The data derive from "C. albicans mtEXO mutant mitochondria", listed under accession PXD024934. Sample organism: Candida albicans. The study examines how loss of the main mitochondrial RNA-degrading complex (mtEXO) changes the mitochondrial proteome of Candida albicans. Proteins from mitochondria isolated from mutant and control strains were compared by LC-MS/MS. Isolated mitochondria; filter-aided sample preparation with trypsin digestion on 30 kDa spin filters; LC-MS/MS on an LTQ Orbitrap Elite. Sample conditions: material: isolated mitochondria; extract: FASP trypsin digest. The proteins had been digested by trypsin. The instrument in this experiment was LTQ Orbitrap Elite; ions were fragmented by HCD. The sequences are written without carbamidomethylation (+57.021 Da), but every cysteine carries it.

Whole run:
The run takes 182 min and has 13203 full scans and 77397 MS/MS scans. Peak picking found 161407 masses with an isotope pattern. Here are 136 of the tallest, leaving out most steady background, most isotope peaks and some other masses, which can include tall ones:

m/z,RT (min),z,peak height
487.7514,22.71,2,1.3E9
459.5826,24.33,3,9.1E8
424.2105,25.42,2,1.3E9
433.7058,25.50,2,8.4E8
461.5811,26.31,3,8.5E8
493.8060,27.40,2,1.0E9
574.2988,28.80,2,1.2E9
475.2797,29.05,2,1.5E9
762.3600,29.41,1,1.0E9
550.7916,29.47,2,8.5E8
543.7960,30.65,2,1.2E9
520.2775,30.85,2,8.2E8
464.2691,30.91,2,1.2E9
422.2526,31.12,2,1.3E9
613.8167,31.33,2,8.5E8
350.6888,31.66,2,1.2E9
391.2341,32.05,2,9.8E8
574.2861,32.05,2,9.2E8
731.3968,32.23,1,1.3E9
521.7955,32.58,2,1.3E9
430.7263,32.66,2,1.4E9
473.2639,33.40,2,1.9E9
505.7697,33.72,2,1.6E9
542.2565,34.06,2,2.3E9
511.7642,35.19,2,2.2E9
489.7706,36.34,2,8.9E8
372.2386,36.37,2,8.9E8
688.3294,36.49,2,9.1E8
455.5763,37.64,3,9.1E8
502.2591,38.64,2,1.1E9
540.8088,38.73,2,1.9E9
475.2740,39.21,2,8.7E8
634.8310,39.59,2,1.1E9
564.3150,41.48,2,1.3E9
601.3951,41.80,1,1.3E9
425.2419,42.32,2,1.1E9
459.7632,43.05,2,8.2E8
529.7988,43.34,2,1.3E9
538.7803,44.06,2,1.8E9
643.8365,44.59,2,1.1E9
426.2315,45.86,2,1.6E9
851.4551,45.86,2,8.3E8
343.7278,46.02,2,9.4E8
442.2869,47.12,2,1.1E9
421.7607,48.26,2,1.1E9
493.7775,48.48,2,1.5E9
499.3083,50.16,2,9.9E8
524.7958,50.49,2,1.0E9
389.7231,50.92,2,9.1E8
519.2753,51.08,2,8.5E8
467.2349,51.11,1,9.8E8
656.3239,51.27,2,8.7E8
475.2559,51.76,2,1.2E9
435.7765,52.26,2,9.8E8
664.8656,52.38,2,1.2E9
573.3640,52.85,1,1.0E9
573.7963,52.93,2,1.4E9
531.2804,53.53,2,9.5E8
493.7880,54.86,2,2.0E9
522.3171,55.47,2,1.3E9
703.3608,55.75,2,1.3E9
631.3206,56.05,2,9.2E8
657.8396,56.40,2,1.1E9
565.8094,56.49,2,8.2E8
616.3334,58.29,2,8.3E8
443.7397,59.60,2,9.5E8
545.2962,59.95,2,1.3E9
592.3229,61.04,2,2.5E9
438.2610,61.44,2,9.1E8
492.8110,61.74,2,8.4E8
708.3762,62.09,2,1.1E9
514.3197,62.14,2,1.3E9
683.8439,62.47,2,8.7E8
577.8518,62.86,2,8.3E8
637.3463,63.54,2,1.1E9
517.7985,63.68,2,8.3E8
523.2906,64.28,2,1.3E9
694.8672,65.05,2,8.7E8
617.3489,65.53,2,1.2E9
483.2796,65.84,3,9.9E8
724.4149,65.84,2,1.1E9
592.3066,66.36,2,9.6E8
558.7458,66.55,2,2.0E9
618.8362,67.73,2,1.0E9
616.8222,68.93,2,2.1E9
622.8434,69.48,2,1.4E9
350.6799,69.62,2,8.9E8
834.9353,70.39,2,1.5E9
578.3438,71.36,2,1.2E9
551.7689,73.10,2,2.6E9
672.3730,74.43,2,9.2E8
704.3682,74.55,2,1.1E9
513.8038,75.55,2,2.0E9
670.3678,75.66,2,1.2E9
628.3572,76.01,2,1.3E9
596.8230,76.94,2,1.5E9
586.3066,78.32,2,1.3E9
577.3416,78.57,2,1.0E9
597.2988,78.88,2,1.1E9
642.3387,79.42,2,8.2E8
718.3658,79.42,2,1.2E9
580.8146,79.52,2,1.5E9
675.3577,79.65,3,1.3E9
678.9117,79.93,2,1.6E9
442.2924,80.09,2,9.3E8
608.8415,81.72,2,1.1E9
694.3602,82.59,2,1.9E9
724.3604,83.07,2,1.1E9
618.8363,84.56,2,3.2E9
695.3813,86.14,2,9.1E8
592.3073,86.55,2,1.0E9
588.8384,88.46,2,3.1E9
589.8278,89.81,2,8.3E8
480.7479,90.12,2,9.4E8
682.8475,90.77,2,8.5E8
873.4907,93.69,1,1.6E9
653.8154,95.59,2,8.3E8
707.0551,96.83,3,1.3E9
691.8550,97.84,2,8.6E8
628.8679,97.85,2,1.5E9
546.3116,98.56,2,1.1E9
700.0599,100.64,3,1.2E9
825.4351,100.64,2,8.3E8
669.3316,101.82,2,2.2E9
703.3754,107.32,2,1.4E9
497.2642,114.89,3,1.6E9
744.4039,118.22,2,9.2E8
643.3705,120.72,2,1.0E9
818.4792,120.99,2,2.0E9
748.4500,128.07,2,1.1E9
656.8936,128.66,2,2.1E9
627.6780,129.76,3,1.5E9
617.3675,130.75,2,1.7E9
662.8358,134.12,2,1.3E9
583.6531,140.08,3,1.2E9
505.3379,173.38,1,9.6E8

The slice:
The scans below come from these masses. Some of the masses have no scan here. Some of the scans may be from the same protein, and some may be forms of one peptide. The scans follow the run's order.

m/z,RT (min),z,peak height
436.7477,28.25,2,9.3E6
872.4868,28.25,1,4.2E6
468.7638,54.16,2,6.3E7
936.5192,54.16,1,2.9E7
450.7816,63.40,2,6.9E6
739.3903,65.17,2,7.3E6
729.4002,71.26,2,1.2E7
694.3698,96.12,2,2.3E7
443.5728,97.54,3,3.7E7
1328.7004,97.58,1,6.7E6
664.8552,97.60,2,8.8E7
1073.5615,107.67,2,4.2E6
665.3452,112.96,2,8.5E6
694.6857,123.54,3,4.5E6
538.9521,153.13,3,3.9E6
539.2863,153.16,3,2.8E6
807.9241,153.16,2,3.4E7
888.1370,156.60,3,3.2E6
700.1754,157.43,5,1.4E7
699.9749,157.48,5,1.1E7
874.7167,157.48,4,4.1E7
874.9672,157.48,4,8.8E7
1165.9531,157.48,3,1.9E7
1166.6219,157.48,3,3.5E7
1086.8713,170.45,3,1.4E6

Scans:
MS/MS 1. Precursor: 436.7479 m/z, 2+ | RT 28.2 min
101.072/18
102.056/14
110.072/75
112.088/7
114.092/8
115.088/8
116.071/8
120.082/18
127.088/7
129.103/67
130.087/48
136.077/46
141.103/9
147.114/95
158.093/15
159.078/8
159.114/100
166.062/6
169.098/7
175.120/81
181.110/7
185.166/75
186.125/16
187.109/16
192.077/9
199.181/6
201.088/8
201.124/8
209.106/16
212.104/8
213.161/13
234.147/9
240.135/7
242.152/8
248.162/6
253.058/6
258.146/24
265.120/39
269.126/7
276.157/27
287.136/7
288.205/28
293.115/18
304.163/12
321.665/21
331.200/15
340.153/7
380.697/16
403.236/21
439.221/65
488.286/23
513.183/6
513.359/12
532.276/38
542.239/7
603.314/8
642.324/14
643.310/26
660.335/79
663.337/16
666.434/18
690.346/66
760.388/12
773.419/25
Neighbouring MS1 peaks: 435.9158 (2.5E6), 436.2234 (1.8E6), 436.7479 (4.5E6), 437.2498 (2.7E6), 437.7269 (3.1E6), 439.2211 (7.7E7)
Interpretation: VLQEVER [99%]
Assigned peaks: y1 = 175.120 | y5 = 660.335 | a2 = 185.166 | y4 = 532.276 | y5-NH3 = 643.310 | y6 = 773.419 | y5-H2O 2+ = 321.665 | y3 = 403.236 | immonium Q = 101.072 | y1-NH3 = 158.093 | immonium E = 102.056 | y5-H2O = 642.324 | b2 = 213.161 | y2 = 304.163 | immonium R-NH3 = 112.088 | y2-NH3 = 287.136

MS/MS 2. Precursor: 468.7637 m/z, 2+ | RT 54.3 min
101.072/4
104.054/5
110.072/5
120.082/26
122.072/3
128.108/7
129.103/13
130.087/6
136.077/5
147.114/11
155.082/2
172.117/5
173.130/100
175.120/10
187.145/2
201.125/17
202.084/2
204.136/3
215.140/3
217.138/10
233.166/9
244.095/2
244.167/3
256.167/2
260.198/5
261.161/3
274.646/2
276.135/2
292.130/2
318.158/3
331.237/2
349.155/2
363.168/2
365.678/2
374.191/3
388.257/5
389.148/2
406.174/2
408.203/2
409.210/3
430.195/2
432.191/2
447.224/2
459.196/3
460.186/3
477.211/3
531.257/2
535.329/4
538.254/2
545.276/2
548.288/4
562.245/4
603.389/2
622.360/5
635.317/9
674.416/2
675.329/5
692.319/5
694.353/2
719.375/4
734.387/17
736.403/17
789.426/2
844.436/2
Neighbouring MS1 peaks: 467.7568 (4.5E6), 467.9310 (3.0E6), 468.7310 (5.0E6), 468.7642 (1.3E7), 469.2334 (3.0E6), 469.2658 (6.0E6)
Interpretation: SINSFGAIK [99%]
Assigned peaks: a2 = 173.130 | immonium F = 120.082 | b2 = 201.125 | y7 = 736.403 | y1-H2O = 129.103 | y1 = 147.114 | y1-NH3 = 130.087 | y6 = 622.360 | y2 = 260.198 | y4 = 388.257 | y5 = 535.329 | y7-NH3 = 719.375 | b5-H2O = 531.257 | NSFG internal = 406.174 | FGA internal = 276.135 | SFGA internal = 363.168 | NS internal = 202.084 | y3 = 331.237 | SFG internal = 292.130 | NSF internal = 349.155

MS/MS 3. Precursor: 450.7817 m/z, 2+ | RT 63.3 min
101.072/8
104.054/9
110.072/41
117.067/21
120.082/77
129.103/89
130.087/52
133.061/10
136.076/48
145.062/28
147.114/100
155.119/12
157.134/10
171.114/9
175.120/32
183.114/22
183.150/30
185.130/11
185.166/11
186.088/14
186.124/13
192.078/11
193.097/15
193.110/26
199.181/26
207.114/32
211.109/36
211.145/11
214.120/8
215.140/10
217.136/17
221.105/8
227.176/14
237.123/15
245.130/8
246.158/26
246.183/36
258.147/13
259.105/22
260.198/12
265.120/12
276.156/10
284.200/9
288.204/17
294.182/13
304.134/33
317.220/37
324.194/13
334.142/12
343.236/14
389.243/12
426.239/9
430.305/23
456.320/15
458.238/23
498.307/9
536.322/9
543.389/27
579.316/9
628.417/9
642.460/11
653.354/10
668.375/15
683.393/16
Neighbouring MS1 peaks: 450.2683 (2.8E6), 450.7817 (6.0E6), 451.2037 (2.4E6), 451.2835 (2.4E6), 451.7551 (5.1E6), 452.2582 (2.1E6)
Interpretation: SGNVLIGLK [99%]
Assigned peaks: y1 = 147.114 | y1-H2O = 129.103 | y1-NH3 = 130.087 | y3 = 317.220 | b2 = 145.062 | y5 = 543.389 | y4 = 430.305 | b3 = 259.105 | a2 = 117.067 | y2 = 260.198 | y6 = 642.460 | LIG internal = 284.200

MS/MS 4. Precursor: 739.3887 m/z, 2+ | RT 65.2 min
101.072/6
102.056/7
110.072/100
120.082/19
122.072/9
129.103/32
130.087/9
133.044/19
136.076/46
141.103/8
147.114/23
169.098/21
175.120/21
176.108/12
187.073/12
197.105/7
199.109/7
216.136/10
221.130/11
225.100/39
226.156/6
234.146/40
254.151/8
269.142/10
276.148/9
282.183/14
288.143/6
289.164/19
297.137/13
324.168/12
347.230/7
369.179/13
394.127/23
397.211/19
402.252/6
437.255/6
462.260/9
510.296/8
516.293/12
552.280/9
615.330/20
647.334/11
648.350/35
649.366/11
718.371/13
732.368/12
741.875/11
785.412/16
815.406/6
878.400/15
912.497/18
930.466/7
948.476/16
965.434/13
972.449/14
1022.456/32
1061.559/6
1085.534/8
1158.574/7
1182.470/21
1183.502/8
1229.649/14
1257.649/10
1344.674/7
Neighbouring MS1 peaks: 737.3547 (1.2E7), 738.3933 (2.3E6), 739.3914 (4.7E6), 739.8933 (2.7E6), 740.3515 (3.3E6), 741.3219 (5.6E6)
Interpretation: FTPALYHPNVYR [99%]
Assigned peaks: immonium H = 110.072 | immonium Y = 136.076 | y5 = 648.350 | y1 = 175.120 | y10 2+ = 615.330 | immonium F = 120.082 | y6 = 785.412 | y7 = 948.476 | y10 = 1229.649 | PAL internal = 282.183 | a2 = 221.130 | y3 = 437.255 | y8 = 1061.559

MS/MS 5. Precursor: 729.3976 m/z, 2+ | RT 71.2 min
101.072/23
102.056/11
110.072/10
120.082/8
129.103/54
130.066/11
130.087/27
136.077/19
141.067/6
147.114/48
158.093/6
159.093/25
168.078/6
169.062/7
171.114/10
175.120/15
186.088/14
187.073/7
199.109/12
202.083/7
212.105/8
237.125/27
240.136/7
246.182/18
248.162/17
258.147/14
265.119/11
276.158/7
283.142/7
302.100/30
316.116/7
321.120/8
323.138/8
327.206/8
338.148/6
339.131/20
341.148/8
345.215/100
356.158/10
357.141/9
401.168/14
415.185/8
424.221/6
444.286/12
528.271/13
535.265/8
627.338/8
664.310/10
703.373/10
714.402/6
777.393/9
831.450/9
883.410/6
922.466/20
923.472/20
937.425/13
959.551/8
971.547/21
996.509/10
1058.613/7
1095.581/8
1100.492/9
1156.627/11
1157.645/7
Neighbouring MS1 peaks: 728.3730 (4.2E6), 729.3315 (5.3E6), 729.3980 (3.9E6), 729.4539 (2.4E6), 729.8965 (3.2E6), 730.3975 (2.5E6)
Interpretation: QGSTIGEEVLVPTK [90%]
Assigned peaks: y3 = 345.215 | y1-H2O = 129.103 | y1 = 147.114 | y1-NH3 = 130.087 | a1 = 101.072 | y9 = 971.547 | y2 = 248.162 | b2 = 186.088 | y4 = 444.286 | immonium E = 102.056 | b4-H2O = 356.158 | b10-H2O = 996.509 | b4-NH3 = 357.141 | GEEV internal = 415.185 | b11-H2O = 1095.581 | y3-H2O = 327.206 | b2-NH3 = 169.062 | GEE internal = 316.116 | a2 = 158.093 | b2-H2O = 168.078
Likely interfering peptide: DGEVVKIEVEDVK (2+), giving y2 = 246.182 | b3 = 302.100 | b4 = 401.168 | y7 = 831.450 | y8 = 959.551 | y9 = 1058.613

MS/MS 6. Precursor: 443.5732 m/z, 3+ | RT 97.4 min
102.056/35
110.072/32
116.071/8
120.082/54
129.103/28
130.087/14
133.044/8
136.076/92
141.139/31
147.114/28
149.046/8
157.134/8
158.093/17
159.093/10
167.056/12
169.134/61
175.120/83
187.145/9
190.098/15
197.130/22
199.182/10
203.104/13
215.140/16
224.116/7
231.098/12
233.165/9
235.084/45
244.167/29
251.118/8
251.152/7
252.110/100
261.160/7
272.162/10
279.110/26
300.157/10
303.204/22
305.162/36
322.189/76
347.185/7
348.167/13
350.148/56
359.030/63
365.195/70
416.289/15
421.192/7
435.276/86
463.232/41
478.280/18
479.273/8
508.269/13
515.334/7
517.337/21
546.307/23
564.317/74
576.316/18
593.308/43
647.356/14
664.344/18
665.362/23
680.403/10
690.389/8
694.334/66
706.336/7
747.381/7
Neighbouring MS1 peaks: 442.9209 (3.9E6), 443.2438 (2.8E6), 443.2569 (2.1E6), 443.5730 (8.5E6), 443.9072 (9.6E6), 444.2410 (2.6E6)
Interpretation: NHLLDATEIFR [99%]
Assigned peaks: b2 = 252.110 | y3 = 435.276 | y1 = 175.120 | y2 = 322.189 | y4 = 564.317 | b3 = 365.195 | immonium F = 120.082 | b2-NH3 = 235.084 | b5 = 593.308 | y2-NH3 = 305.162 | immonium E = 102.056 | immonium H = 110.072 | y5 = 665.362 | y4-H2O = 546.307 | b4 = 478.280 | b6 = 664.344 | y1-NH3 = 158.093 | y5-H2O = 647.356 | b3-NH3 = 348.167 | TE-CO internal = 203.104 | TE internal = 231.098 | LDA internal = 300.157 | IF-CO internal = 233.165 | b7-H2O = 747.381 | b3-H2O = 347.185 | HL internal = 251.152 | IF internal = 261.160 | a2 = 224.116

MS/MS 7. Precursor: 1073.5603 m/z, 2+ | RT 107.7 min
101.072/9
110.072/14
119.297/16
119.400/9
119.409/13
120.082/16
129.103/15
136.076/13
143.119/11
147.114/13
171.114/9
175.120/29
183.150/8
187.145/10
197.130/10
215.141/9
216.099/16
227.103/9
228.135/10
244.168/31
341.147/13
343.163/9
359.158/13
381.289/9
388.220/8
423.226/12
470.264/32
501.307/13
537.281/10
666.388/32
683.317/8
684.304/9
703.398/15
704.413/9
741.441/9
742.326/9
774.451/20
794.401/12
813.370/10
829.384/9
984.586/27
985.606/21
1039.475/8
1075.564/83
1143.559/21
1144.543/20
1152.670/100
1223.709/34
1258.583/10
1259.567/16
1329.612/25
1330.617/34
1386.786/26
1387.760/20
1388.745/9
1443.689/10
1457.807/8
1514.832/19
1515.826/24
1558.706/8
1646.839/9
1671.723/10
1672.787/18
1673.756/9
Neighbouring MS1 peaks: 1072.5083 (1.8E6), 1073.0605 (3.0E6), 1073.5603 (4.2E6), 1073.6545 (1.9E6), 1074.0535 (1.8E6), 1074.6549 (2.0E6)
Interpretation: GLNTGGMGAYAPAPIATQDVLK isolated at M+1 [85%]
Assigned peaks: y11 = 1152.670 | y12 = 1223.709 | y9 = 984.586 | y13 = 1386.786 | y15 isotope = 1515.826 | y15 = 1514.832 | TGG internal = 216.099 | y1-H2O = 129.103 | y6 = 703.398 | y1 = 147.114 | immonium Y = 136.076 | a2 = 143.119 | b14 = 1258.583 | QDV internal = 343.163 | b9-NH3 = 742.326 | b2 = 171.114 | immonium Q = 101.072 | y14 = 1457.807

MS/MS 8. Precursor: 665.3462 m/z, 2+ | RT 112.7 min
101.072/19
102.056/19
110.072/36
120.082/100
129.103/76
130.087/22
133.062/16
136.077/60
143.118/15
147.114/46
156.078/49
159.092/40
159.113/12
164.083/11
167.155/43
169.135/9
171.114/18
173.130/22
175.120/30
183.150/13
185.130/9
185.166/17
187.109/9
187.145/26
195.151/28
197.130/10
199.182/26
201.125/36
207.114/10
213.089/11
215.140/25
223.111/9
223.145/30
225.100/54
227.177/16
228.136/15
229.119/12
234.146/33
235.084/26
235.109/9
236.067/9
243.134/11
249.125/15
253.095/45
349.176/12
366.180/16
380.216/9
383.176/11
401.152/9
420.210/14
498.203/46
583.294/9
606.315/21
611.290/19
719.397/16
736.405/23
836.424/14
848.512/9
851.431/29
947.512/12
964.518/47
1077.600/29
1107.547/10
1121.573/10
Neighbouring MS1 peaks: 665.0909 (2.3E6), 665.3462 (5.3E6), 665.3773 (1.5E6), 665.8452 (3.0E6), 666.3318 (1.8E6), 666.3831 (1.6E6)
Relative to scan 6, this peptide measures about 0.98 Da heavier. The peaks in common include that scan's y1. Shifted by that mass: scan 6's b2 to 253.095, b3 to 366.180.
Interpretation: N(deam)HLLDATEIFR [98%]
Assigned peaks: immonium F = 120.082 | a2 = 225.100 | y8 = 964.518 | b2 = 253.095 | immonium H = 110.072 | y1 = 175.120 | y9 = 1077.600 | y7 = 851.431 | b2-H2O = 235.084 | y6 = 736.405 | immonium E = 102.056 | b3 = 366.180 | b2-NH3 = 236.067

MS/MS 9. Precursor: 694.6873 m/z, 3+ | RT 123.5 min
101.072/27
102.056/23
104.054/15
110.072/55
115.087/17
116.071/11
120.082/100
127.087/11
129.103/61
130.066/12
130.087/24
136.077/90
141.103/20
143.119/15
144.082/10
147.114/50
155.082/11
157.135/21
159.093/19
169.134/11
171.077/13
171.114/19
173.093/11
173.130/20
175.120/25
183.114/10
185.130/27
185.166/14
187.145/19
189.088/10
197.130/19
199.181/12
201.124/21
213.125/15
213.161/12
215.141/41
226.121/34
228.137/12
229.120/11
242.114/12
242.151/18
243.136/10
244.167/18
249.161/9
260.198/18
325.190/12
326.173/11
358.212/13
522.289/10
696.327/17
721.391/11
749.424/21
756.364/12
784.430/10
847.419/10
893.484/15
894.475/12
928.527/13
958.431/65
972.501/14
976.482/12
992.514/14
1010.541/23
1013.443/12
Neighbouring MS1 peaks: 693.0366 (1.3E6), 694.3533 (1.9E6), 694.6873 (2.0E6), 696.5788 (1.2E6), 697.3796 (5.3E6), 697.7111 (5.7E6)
Interpretation: STARPGADSDIGGFGGLFDLK isolated at M+1 [90%]
Assigned peaks: immonium F = 120.082 | b10 = 958.431 | y1-H2O = 129.103 | y1 = 147.114 | PGA internal = 226.121 | y1-NH3 = 130.087 | y10 = 1010.541 | y7 = 749.424 | y2 = 260.198 | y10-H2O = 992.514 | b2-H2O = 171.077 | IGG internal = 228.137 | b8 = 756.364 | b3-H2O = 242.114 | b2 = 189.088 | y4 = 522.289

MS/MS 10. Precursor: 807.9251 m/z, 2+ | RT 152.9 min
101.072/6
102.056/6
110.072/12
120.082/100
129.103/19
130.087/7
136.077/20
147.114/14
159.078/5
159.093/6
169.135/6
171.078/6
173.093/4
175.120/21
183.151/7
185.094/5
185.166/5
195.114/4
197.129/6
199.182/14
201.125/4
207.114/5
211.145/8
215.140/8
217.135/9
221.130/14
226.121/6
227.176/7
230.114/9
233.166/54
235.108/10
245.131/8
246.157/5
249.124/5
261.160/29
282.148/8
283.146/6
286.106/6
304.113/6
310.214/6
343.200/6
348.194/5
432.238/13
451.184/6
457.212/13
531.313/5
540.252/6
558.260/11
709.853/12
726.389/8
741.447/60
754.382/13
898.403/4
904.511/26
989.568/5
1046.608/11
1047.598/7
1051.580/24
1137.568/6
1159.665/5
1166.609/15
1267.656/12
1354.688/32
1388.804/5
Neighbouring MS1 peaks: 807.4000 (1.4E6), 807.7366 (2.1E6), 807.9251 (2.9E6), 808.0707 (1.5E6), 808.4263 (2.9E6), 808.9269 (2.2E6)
Interpretation: IFSTDFYPLVWAR [99%]
Assigned peaks: immonium F = 120.082 | y6 = 741.447 | a2 = 233.166 | y11 = 1354.688 | b2 = 261.160 | y7 = 904.511 | y8 = 1051.580 | y1 = 175.120 | immonium Y = 136.077 | y9 = 1166.609 | y3 = 432.238 | y10 = 1267.656 | FS internal = 235.108 | PL internal = 211.145 | PL-CO internal = 183.151 | STD-H2O internal = 286.106 | FSTD internal = 451.184 | immonium W = 159.093 | STD internal = 304.113 | PLV internal = 310.214 | b3 = 348.194 | y2 = 246.157 | y4 = 531.313 | FS-CO internal = 207.114

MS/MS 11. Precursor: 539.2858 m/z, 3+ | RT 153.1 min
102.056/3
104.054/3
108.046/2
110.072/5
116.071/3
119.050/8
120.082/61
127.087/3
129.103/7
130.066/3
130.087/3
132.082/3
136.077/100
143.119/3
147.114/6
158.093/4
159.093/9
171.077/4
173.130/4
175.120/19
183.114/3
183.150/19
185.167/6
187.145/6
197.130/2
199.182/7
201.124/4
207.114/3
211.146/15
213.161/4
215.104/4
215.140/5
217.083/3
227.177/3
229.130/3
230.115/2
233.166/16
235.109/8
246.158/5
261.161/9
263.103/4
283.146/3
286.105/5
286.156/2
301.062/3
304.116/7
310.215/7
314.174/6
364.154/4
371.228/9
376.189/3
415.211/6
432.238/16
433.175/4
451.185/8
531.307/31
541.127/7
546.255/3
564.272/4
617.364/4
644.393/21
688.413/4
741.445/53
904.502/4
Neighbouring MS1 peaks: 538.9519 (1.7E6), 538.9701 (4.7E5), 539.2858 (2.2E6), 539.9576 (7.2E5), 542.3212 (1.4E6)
Interpretation: IFSTDFYPLVWAR isolated at M+1 [99%]
Assigned peaks: immonium Y = 136.077 | immonium F = 120.082 | y6 = 741.445 | y4 = 531.307 | y5 = 644.393 | PL-CO internal = 183.150 | y1 = 175.120 | y3 = 432.238 | a2 = 233.166 | PL internal = 211.146 | b2 = 261.161 | y6 2+ = 371.228 | immonium W = 159.093 | FS internal = 235.109 | FSTD internal = 451.185 | STD internal = 304.116 | PLV internal = 310.215 | LV-CO internal = 185.167 | y3-NH3 = 415.211 | STD-H2O internal = 286.105 | y2 = 246.158 | DF internal = 263.103 | y7 = 904.502 | b5 = 564.272 | y1-NH3 = 158.093 | TDF internal = 364.154 | LV internal = 213.161 | y2-NH3 = 229.130 | b5-H2O = 546.255 | FS-CO internal = 207.114 | TD internal = 217.083 | VW internal = 286.156

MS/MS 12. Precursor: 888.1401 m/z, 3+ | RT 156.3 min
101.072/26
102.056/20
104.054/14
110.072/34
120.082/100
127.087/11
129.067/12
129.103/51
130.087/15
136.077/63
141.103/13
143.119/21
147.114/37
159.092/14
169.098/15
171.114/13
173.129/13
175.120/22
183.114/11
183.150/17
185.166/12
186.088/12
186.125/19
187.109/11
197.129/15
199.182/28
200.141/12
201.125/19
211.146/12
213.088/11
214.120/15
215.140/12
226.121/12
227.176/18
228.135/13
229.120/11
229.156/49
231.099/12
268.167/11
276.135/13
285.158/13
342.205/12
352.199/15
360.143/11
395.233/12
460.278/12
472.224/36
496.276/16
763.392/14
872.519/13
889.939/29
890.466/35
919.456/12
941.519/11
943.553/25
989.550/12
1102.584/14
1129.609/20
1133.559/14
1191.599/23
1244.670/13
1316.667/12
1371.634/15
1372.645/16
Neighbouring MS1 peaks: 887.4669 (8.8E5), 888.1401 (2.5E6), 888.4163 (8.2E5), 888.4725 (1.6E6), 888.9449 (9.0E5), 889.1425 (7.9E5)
Interpretation: TIHPLAGQGLNMGQSDVAALVEALEK [80%]
Assigned peaks: y1-H2O = 129.103 | y1 = 147.114 | immonium H = 110.072 | immonium Q = 101.072 | y9 = 943.553 | immonium E = 102.056 | b3 = 352.199 | y1-NH3 = 130.087 | b2-H2O = 197.129 | b11 = 1102.584 | immonium M = 104.054 | y12 = 1244.670 | y8 = 872.519 | y4 = 460.278 | b2 = 215.140

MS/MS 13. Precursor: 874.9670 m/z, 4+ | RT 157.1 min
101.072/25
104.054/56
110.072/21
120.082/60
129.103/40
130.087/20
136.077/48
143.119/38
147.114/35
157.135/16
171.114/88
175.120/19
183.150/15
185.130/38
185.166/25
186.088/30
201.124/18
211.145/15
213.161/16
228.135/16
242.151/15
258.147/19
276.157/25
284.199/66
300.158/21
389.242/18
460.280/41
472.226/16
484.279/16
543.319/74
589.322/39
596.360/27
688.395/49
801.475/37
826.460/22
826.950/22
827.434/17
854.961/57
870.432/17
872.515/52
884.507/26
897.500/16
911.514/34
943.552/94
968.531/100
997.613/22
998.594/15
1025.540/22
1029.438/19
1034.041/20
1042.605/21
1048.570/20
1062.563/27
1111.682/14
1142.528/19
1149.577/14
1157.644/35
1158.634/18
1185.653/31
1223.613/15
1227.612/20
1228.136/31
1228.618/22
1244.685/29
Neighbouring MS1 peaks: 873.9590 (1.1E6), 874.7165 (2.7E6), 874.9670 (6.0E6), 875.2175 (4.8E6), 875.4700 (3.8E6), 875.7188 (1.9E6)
Interpretation: VALVGDAAHTIHPLAGQGLNMGQSDVAALVEALEK isolated at M+1 [98%]
Assigned peaks: b20 2+ = 968.531 | y9 = 943.552 | b2 = 171.114 | b3 = 284.199 | b18 2+ = 854.961 | immonium M = 104.054 | y8 = 872.515 | y6 = 688.395 | y4 = 460.280 | y1-H2O = 129.103 | y5 = 589.322 | a2 = 143.119 | AL internal = 185.130 | y7 = 801.475 | y1 = 147.114 | y11 = 1157.644 | b19 2+ = 911.514 | b12 = 1185.653 | GQ internal = 186.088 | y12 = 1244.685 | b22 2+ = 1062.563 | LV-CO internal = 185.166 | y2 = 276.157 | immonium Q = 101.072 | b17 2+ = 826.460 | b21-NH3 2+ = 1025.540 | y10 = 1042.605 | VEA internal = 300.158 | immonium H = 110.072 | b25 2+ = 1227.612 | b21 2+ = 1034.041 | b11 = 1048.570 | y1-NH3 = 130.087 | y2-H2O = 258.147 | y3 = 389.242 | LN internal = 228.135 | LV internal = 213.161 | AL-CO internal = 157.135 | PL internal = 211.145 | LAG internal = 242.151 | PL-CO internal = 183.150

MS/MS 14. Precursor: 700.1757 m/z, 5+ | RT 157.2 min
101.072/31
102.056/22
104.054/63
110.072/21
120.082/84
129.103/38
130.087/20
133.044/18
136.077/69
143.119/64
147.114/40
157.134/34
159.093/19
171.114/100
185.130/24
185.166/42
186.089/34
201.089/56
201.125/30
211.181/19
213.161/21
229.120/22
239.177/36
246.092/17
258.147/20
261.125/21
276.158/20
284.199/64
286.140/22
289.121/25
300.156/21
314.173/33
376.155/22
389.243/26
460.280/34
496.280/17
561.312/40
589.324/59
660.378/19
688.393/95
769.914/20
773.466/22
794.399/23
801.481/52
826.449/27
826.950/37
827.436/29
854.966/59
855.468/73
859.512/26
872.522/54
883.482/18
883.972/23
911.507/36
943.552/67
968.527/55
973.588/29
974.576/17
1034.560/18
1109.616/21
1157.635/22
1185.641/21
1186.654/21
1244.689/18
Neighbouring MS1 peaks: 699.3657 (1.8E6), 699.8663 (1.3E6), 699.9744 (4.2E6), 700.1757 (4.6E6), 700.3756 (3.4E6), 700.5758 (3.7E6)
Interpretation: VALVGDAAHTIHPLAGQGLNMGQSDVAALVEALEK isolated at M+1 [98%]
Assigned peaks: b2 = 171.114 | y6 = 688.393 | b18 2+ isotope = 855.468 | y9 = 943.552 | b3 = 284.199 | a2 = 143.119 | immonium M = 104.054 | y5 = 589.324 | b18 2+ = 854.966 | EA internal = 201.089 | b20 2+ = 968.527 | y8 = 872.522 | y7 = 801.481 | LV-CO internal = 185.166 | y1 = 147.114 | y1-H2O = 129.103 | b17 2+ isotope = 826.950 | b19 2+ = 911.507 | y4 = 460.280 | AL-CO internal = 157.134 | GQ internal = 186.089 | EAL internal = 314.173 | immonium Q = 101.072 | VE-CO internal = 201.125 | b17 2+ = 826.449 | y3 = 389.243 | AL internal = 185.130 | DVA internal = 286.140 | immonium E = 102.056 | y11 = 1157.635 | VE internal = 229.120 | LV internal = 213.161 | immonium H = 110.072 | b12 isotope = 1186.654 | VEA internal = 300.156 | b12 = 1185.641 | y2-H2O = 258.147 | y1-NH3 = 130.087 | y2 = 276.158 | y12 = 1244.689 | NM internal = 246.092

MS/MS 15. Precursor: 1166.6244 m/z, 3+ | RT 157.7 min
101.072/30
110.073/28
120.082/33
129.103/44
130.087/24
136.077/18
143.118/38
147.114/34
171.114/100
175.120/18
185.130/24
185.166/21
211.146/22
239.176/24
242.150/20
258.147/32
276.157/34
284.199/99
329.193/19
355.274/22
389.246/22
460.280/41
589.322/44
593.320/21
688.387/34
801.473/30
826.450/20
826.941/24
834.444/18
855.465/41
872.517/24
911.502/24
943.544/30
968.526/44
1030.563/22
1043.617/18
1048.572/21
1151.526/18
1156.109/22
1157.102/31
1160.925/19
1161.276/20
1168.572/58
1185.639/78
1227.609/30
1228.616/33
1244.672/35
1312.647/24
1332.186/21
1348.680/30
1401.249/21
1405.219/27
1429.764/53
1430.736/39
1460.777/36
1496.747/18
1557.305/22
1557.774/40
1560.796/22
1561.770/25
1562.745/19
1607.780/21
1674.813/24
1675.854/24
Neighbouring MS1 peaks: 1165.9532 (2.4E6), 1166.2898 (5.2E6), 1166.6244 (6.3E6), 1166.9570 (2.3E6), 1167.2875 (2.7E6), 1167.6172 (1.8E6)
Interpretation: VALVGDAAHTIHPLAGQGLNMGQSDVAALVEALEK isolated at M+2 [95%]
Assigned peaks: b2 = 171.114 | b3 = 284.199 | b12 = 1185.639 | y14 = 1429.764 | b20 2+ = 968.526 | y5 = 589.322 | y1-H2O = 129.103 | y8-NH3 = 855.465 | y4 = 460.280 | a2 = 143.118 | y12 = 1244.672 | y6 = 688.387 | y1 = 147.114 | y2 = 276.157 | y2-H2O = 258.147 | b25 2+ = 1227.609 | immonium Q = 101.072 | y9 = 943.544 | y7 = 801.473 | immonium H = 110.073 | b27 2+ = 1312.647 | y16 = 1674.813 | AL internal = 185.130 | y8 = 872.517 | y1-NH3 = 130.087 | b19 2+ = 911.502 | y3 = 389.246 | b11-H2O = 1030.563 | y23 2+ = 1156.109 | PL internal = 211.146 | y15 = 1560.796 | y31 2+ = 1557.305 | b11 = 1048.572 | b12 2+ = 593.320 | b17 2+ = 826.450 | LAG internal = 242.150 | b9 = 834.444

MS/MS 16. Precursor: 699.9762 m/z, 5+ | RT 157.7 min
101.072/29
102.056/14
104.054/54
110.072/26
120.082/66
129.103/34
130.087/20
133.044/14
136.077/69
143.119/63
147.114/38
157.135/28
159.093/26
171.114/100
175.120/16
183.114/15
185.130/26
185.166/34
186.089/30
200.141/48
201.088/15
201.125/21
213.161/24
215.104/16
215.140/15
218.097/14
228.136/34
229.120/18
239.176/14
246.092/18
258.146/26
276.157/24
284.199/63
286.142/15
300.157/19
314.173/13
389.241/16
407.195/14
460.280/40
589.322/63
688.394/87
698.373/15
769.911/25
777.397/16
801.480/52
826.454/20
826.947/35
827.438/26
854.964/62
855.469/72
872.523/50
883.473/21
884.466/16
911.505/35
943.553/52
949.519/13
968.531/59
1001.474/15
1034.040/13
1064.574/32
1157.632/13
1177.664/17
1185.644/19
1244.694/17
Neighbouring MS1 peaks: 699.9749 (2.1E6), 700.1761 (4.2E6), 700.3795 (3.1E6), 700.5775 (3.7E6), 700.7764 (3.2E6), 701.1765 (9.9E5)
Interpretation: VALVGDAAHTIHPLAGQGLNMGQSDVAALVEALEK [99%]
Assigned peaks: b2 = 171.114 | y6 = 688.394 | b18 2+ isotope = 855.469 | a2 = 143.119 | y5 = 589.322 | b3 = 284.199 | b18 2+ = 854.964 | b20 2+ = 968.531 | immonium M = 104.054 | y9 = 943.553 | y7 = 801.480 | y8 = 872.523 | LN-CO internal = 200.141 | y4 = 460.280 | y1 = 147.114 | b19 2+ = 911.505 | LV-CO internal = 185.166 | LN internal = 228.136 | y1-H2O = 129.103 | GQ internal = 186.089 | immonium Q = 101.072 | AL-CO internal = 157.135 | AL internal = 185.130 | y2-H2O = 258.146 | immonium H = 110.072 | y2 = 276.157 | LV internal = 213.161 | VE-CO internal = 201.125 | y1-NH3 = 130.087 | b17 2+ = 826.454 | b12 = 1185.644 | VEA internal = 300.157 | VE internal = 229.120 | NM internal = 246.092 | y3 = 389.241 | DV internal = 215.104 | DVA internal = 286.142 | EA internal = 201.088 | TI internal = 215.140 | NM-CO internal = 218.097 | immonium E = 102.056 | EAL internal = 314.173

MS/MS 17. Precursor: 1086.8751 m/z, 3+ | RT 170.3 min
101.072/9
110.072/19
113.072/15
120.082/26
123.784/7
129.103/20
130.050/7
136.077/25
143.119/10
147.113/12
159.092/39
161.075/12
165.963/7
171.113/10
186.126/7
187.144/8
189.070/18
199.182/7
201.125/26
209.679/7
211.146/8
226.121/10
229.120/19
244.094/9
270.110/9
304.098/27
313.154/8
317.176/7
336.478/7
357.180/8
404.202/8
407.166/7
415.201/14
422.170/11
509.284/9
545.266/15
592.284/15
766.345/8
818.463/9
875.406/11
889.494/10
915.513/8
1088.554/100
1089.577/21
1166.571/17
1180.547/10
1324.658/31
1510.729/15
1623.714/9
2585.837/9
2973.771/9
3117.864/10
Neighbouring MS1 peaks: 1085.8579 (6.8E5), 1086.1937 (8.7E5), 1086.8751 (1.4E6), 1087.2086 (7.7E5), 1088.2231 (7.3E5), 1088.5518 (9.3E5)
Interpretation: GMDIGSTLVLENYVANAWPSNHALLGICDK [90%]
Assigned peaks: immonium W = 159.092 | y12 = 1324.658 | b3 = 304.098 | immonium Y = 136.077 | y1-H2O = 129.103 | immonium H = 110.072 | b2 = 189.070 | y5 = 592.284 | y13 = 1510.729 | y1 = 147.113 | a2 = 161.075 | y3 = 422.170 | y16-NH3 2+ = 875.406 | y8 = 889.494 | LEN internal = 357.180

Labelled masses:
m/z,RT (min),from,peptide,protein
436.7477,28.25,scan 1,VLQEVER,CDC34
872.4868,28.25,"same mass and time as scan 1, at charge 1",VLQEVER,CDC34
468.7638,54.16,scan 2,SINSFGAIK,COQ6
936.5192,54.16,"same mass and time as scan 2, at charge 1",SINSFGAIK,COQ6
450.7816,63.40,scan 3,SGNVLIGLK,ADE5:7
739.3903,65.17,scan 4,FTPALYHPNVYR,CDC34
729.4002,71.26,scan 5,QGSTIGEEVLVPTK,ADE5:7
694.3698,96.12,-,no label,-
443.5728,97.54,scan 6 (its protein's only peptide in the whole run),NHLLDATEIFR,Cornichon family protein (A0A1D8PKP3) (rests on one peptide)
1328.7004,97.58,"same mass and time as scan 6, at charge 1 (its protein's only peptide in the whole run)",NHLLDATEIFR,Cornichon family protein (A0A1D8PKP3) (rests on one peptide)
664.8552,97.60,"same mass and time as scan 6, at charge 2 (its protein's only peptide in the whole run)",NHLLDATEIFR,Cornichon family protein (A0A1D8PKP3) (rests on one peptide)
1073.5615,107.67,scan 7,GLNTGGMGAYAPAPIATQDVLK isolated at M+1,ADE5:7
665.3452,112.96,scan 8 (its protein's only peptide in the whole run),N(deam)HLLDATEIFR,Cornichon family protein (A0A1D8PKP3) (rests on one peptide)
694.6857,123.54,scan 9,STARPGADSDIGGFGGLFDLK isolated at M+1,ADE5:7
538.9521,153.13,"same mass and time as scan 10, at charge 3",IFSTDFYPLVWAR,COQ6
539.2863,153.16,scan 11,IFSTDFYPLVWAR isolated at M+1,COQ6
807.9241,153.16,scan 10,IFSTDFYPLVWAR,COQ6
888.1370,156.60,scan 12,TIHPLAGQGLNMGQSDVAALVEALEK (uncertain),"COQ6, if the peptide is right"
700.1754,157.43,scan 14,VALVGDAAHTIHPLAGQGLNMGQSDVAALVEALEK isolated at M+1,COQ6
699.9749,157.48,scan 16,VALVGDAAHTIHPLAGQGLNMGQSDVAALVEALEK,COQ6
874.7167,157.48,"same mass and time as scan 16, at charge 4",VALVGDAAHTIHPLAGQGLNMGQSDVAALVEALEK,COQ6
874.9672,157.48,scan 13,VALVGDAAHTIHPLAGQGLNMGQSDVAALVEALEK isolated at M+1,COQ6
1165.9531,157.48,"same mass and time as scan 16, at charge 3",VALVGDAAHTIHPLAGQGLNMGQSDVAALVEALEK,COQ6
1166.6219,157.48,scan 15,VALVGDAAHTIHPLAGQGLNMGQSDVAALVEALEK isolated at M+2,COQ6
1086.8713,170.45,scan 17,GMDIGSTLVLENYVANAWPSNHALLGICDK,COQ6

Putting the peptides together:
- Scans 1 and 4: 2 peptides of SCF E2 ubiquitin-protein ligase catalytic subunit (CDC34, Q5AH09). These scans cover residues 76-87 and 157-163 of its 244 residues.
- Scans 2, 10, 11, 13, 14, 15, 16 and 17: 4 peptides of Ubiquinone biosynthesis monooxygenase COQ6, mitochondrial (COQ6, Q5AHZ4). These scans cover residues 372-406, 411-440, 444-456 and 462-470 of its 480 residues. Scan 12 may belong here too.
- Scans 3, 5, 7 and 9: 4 peptides of Bifunctional aminoimidazole ribotide synthase/glycinamide ribotide synthase (ADE5:7, A0A1D8PE67). These scans cover residues 231-252, 475-495, 624-632 and 663-676 of its 802 residues.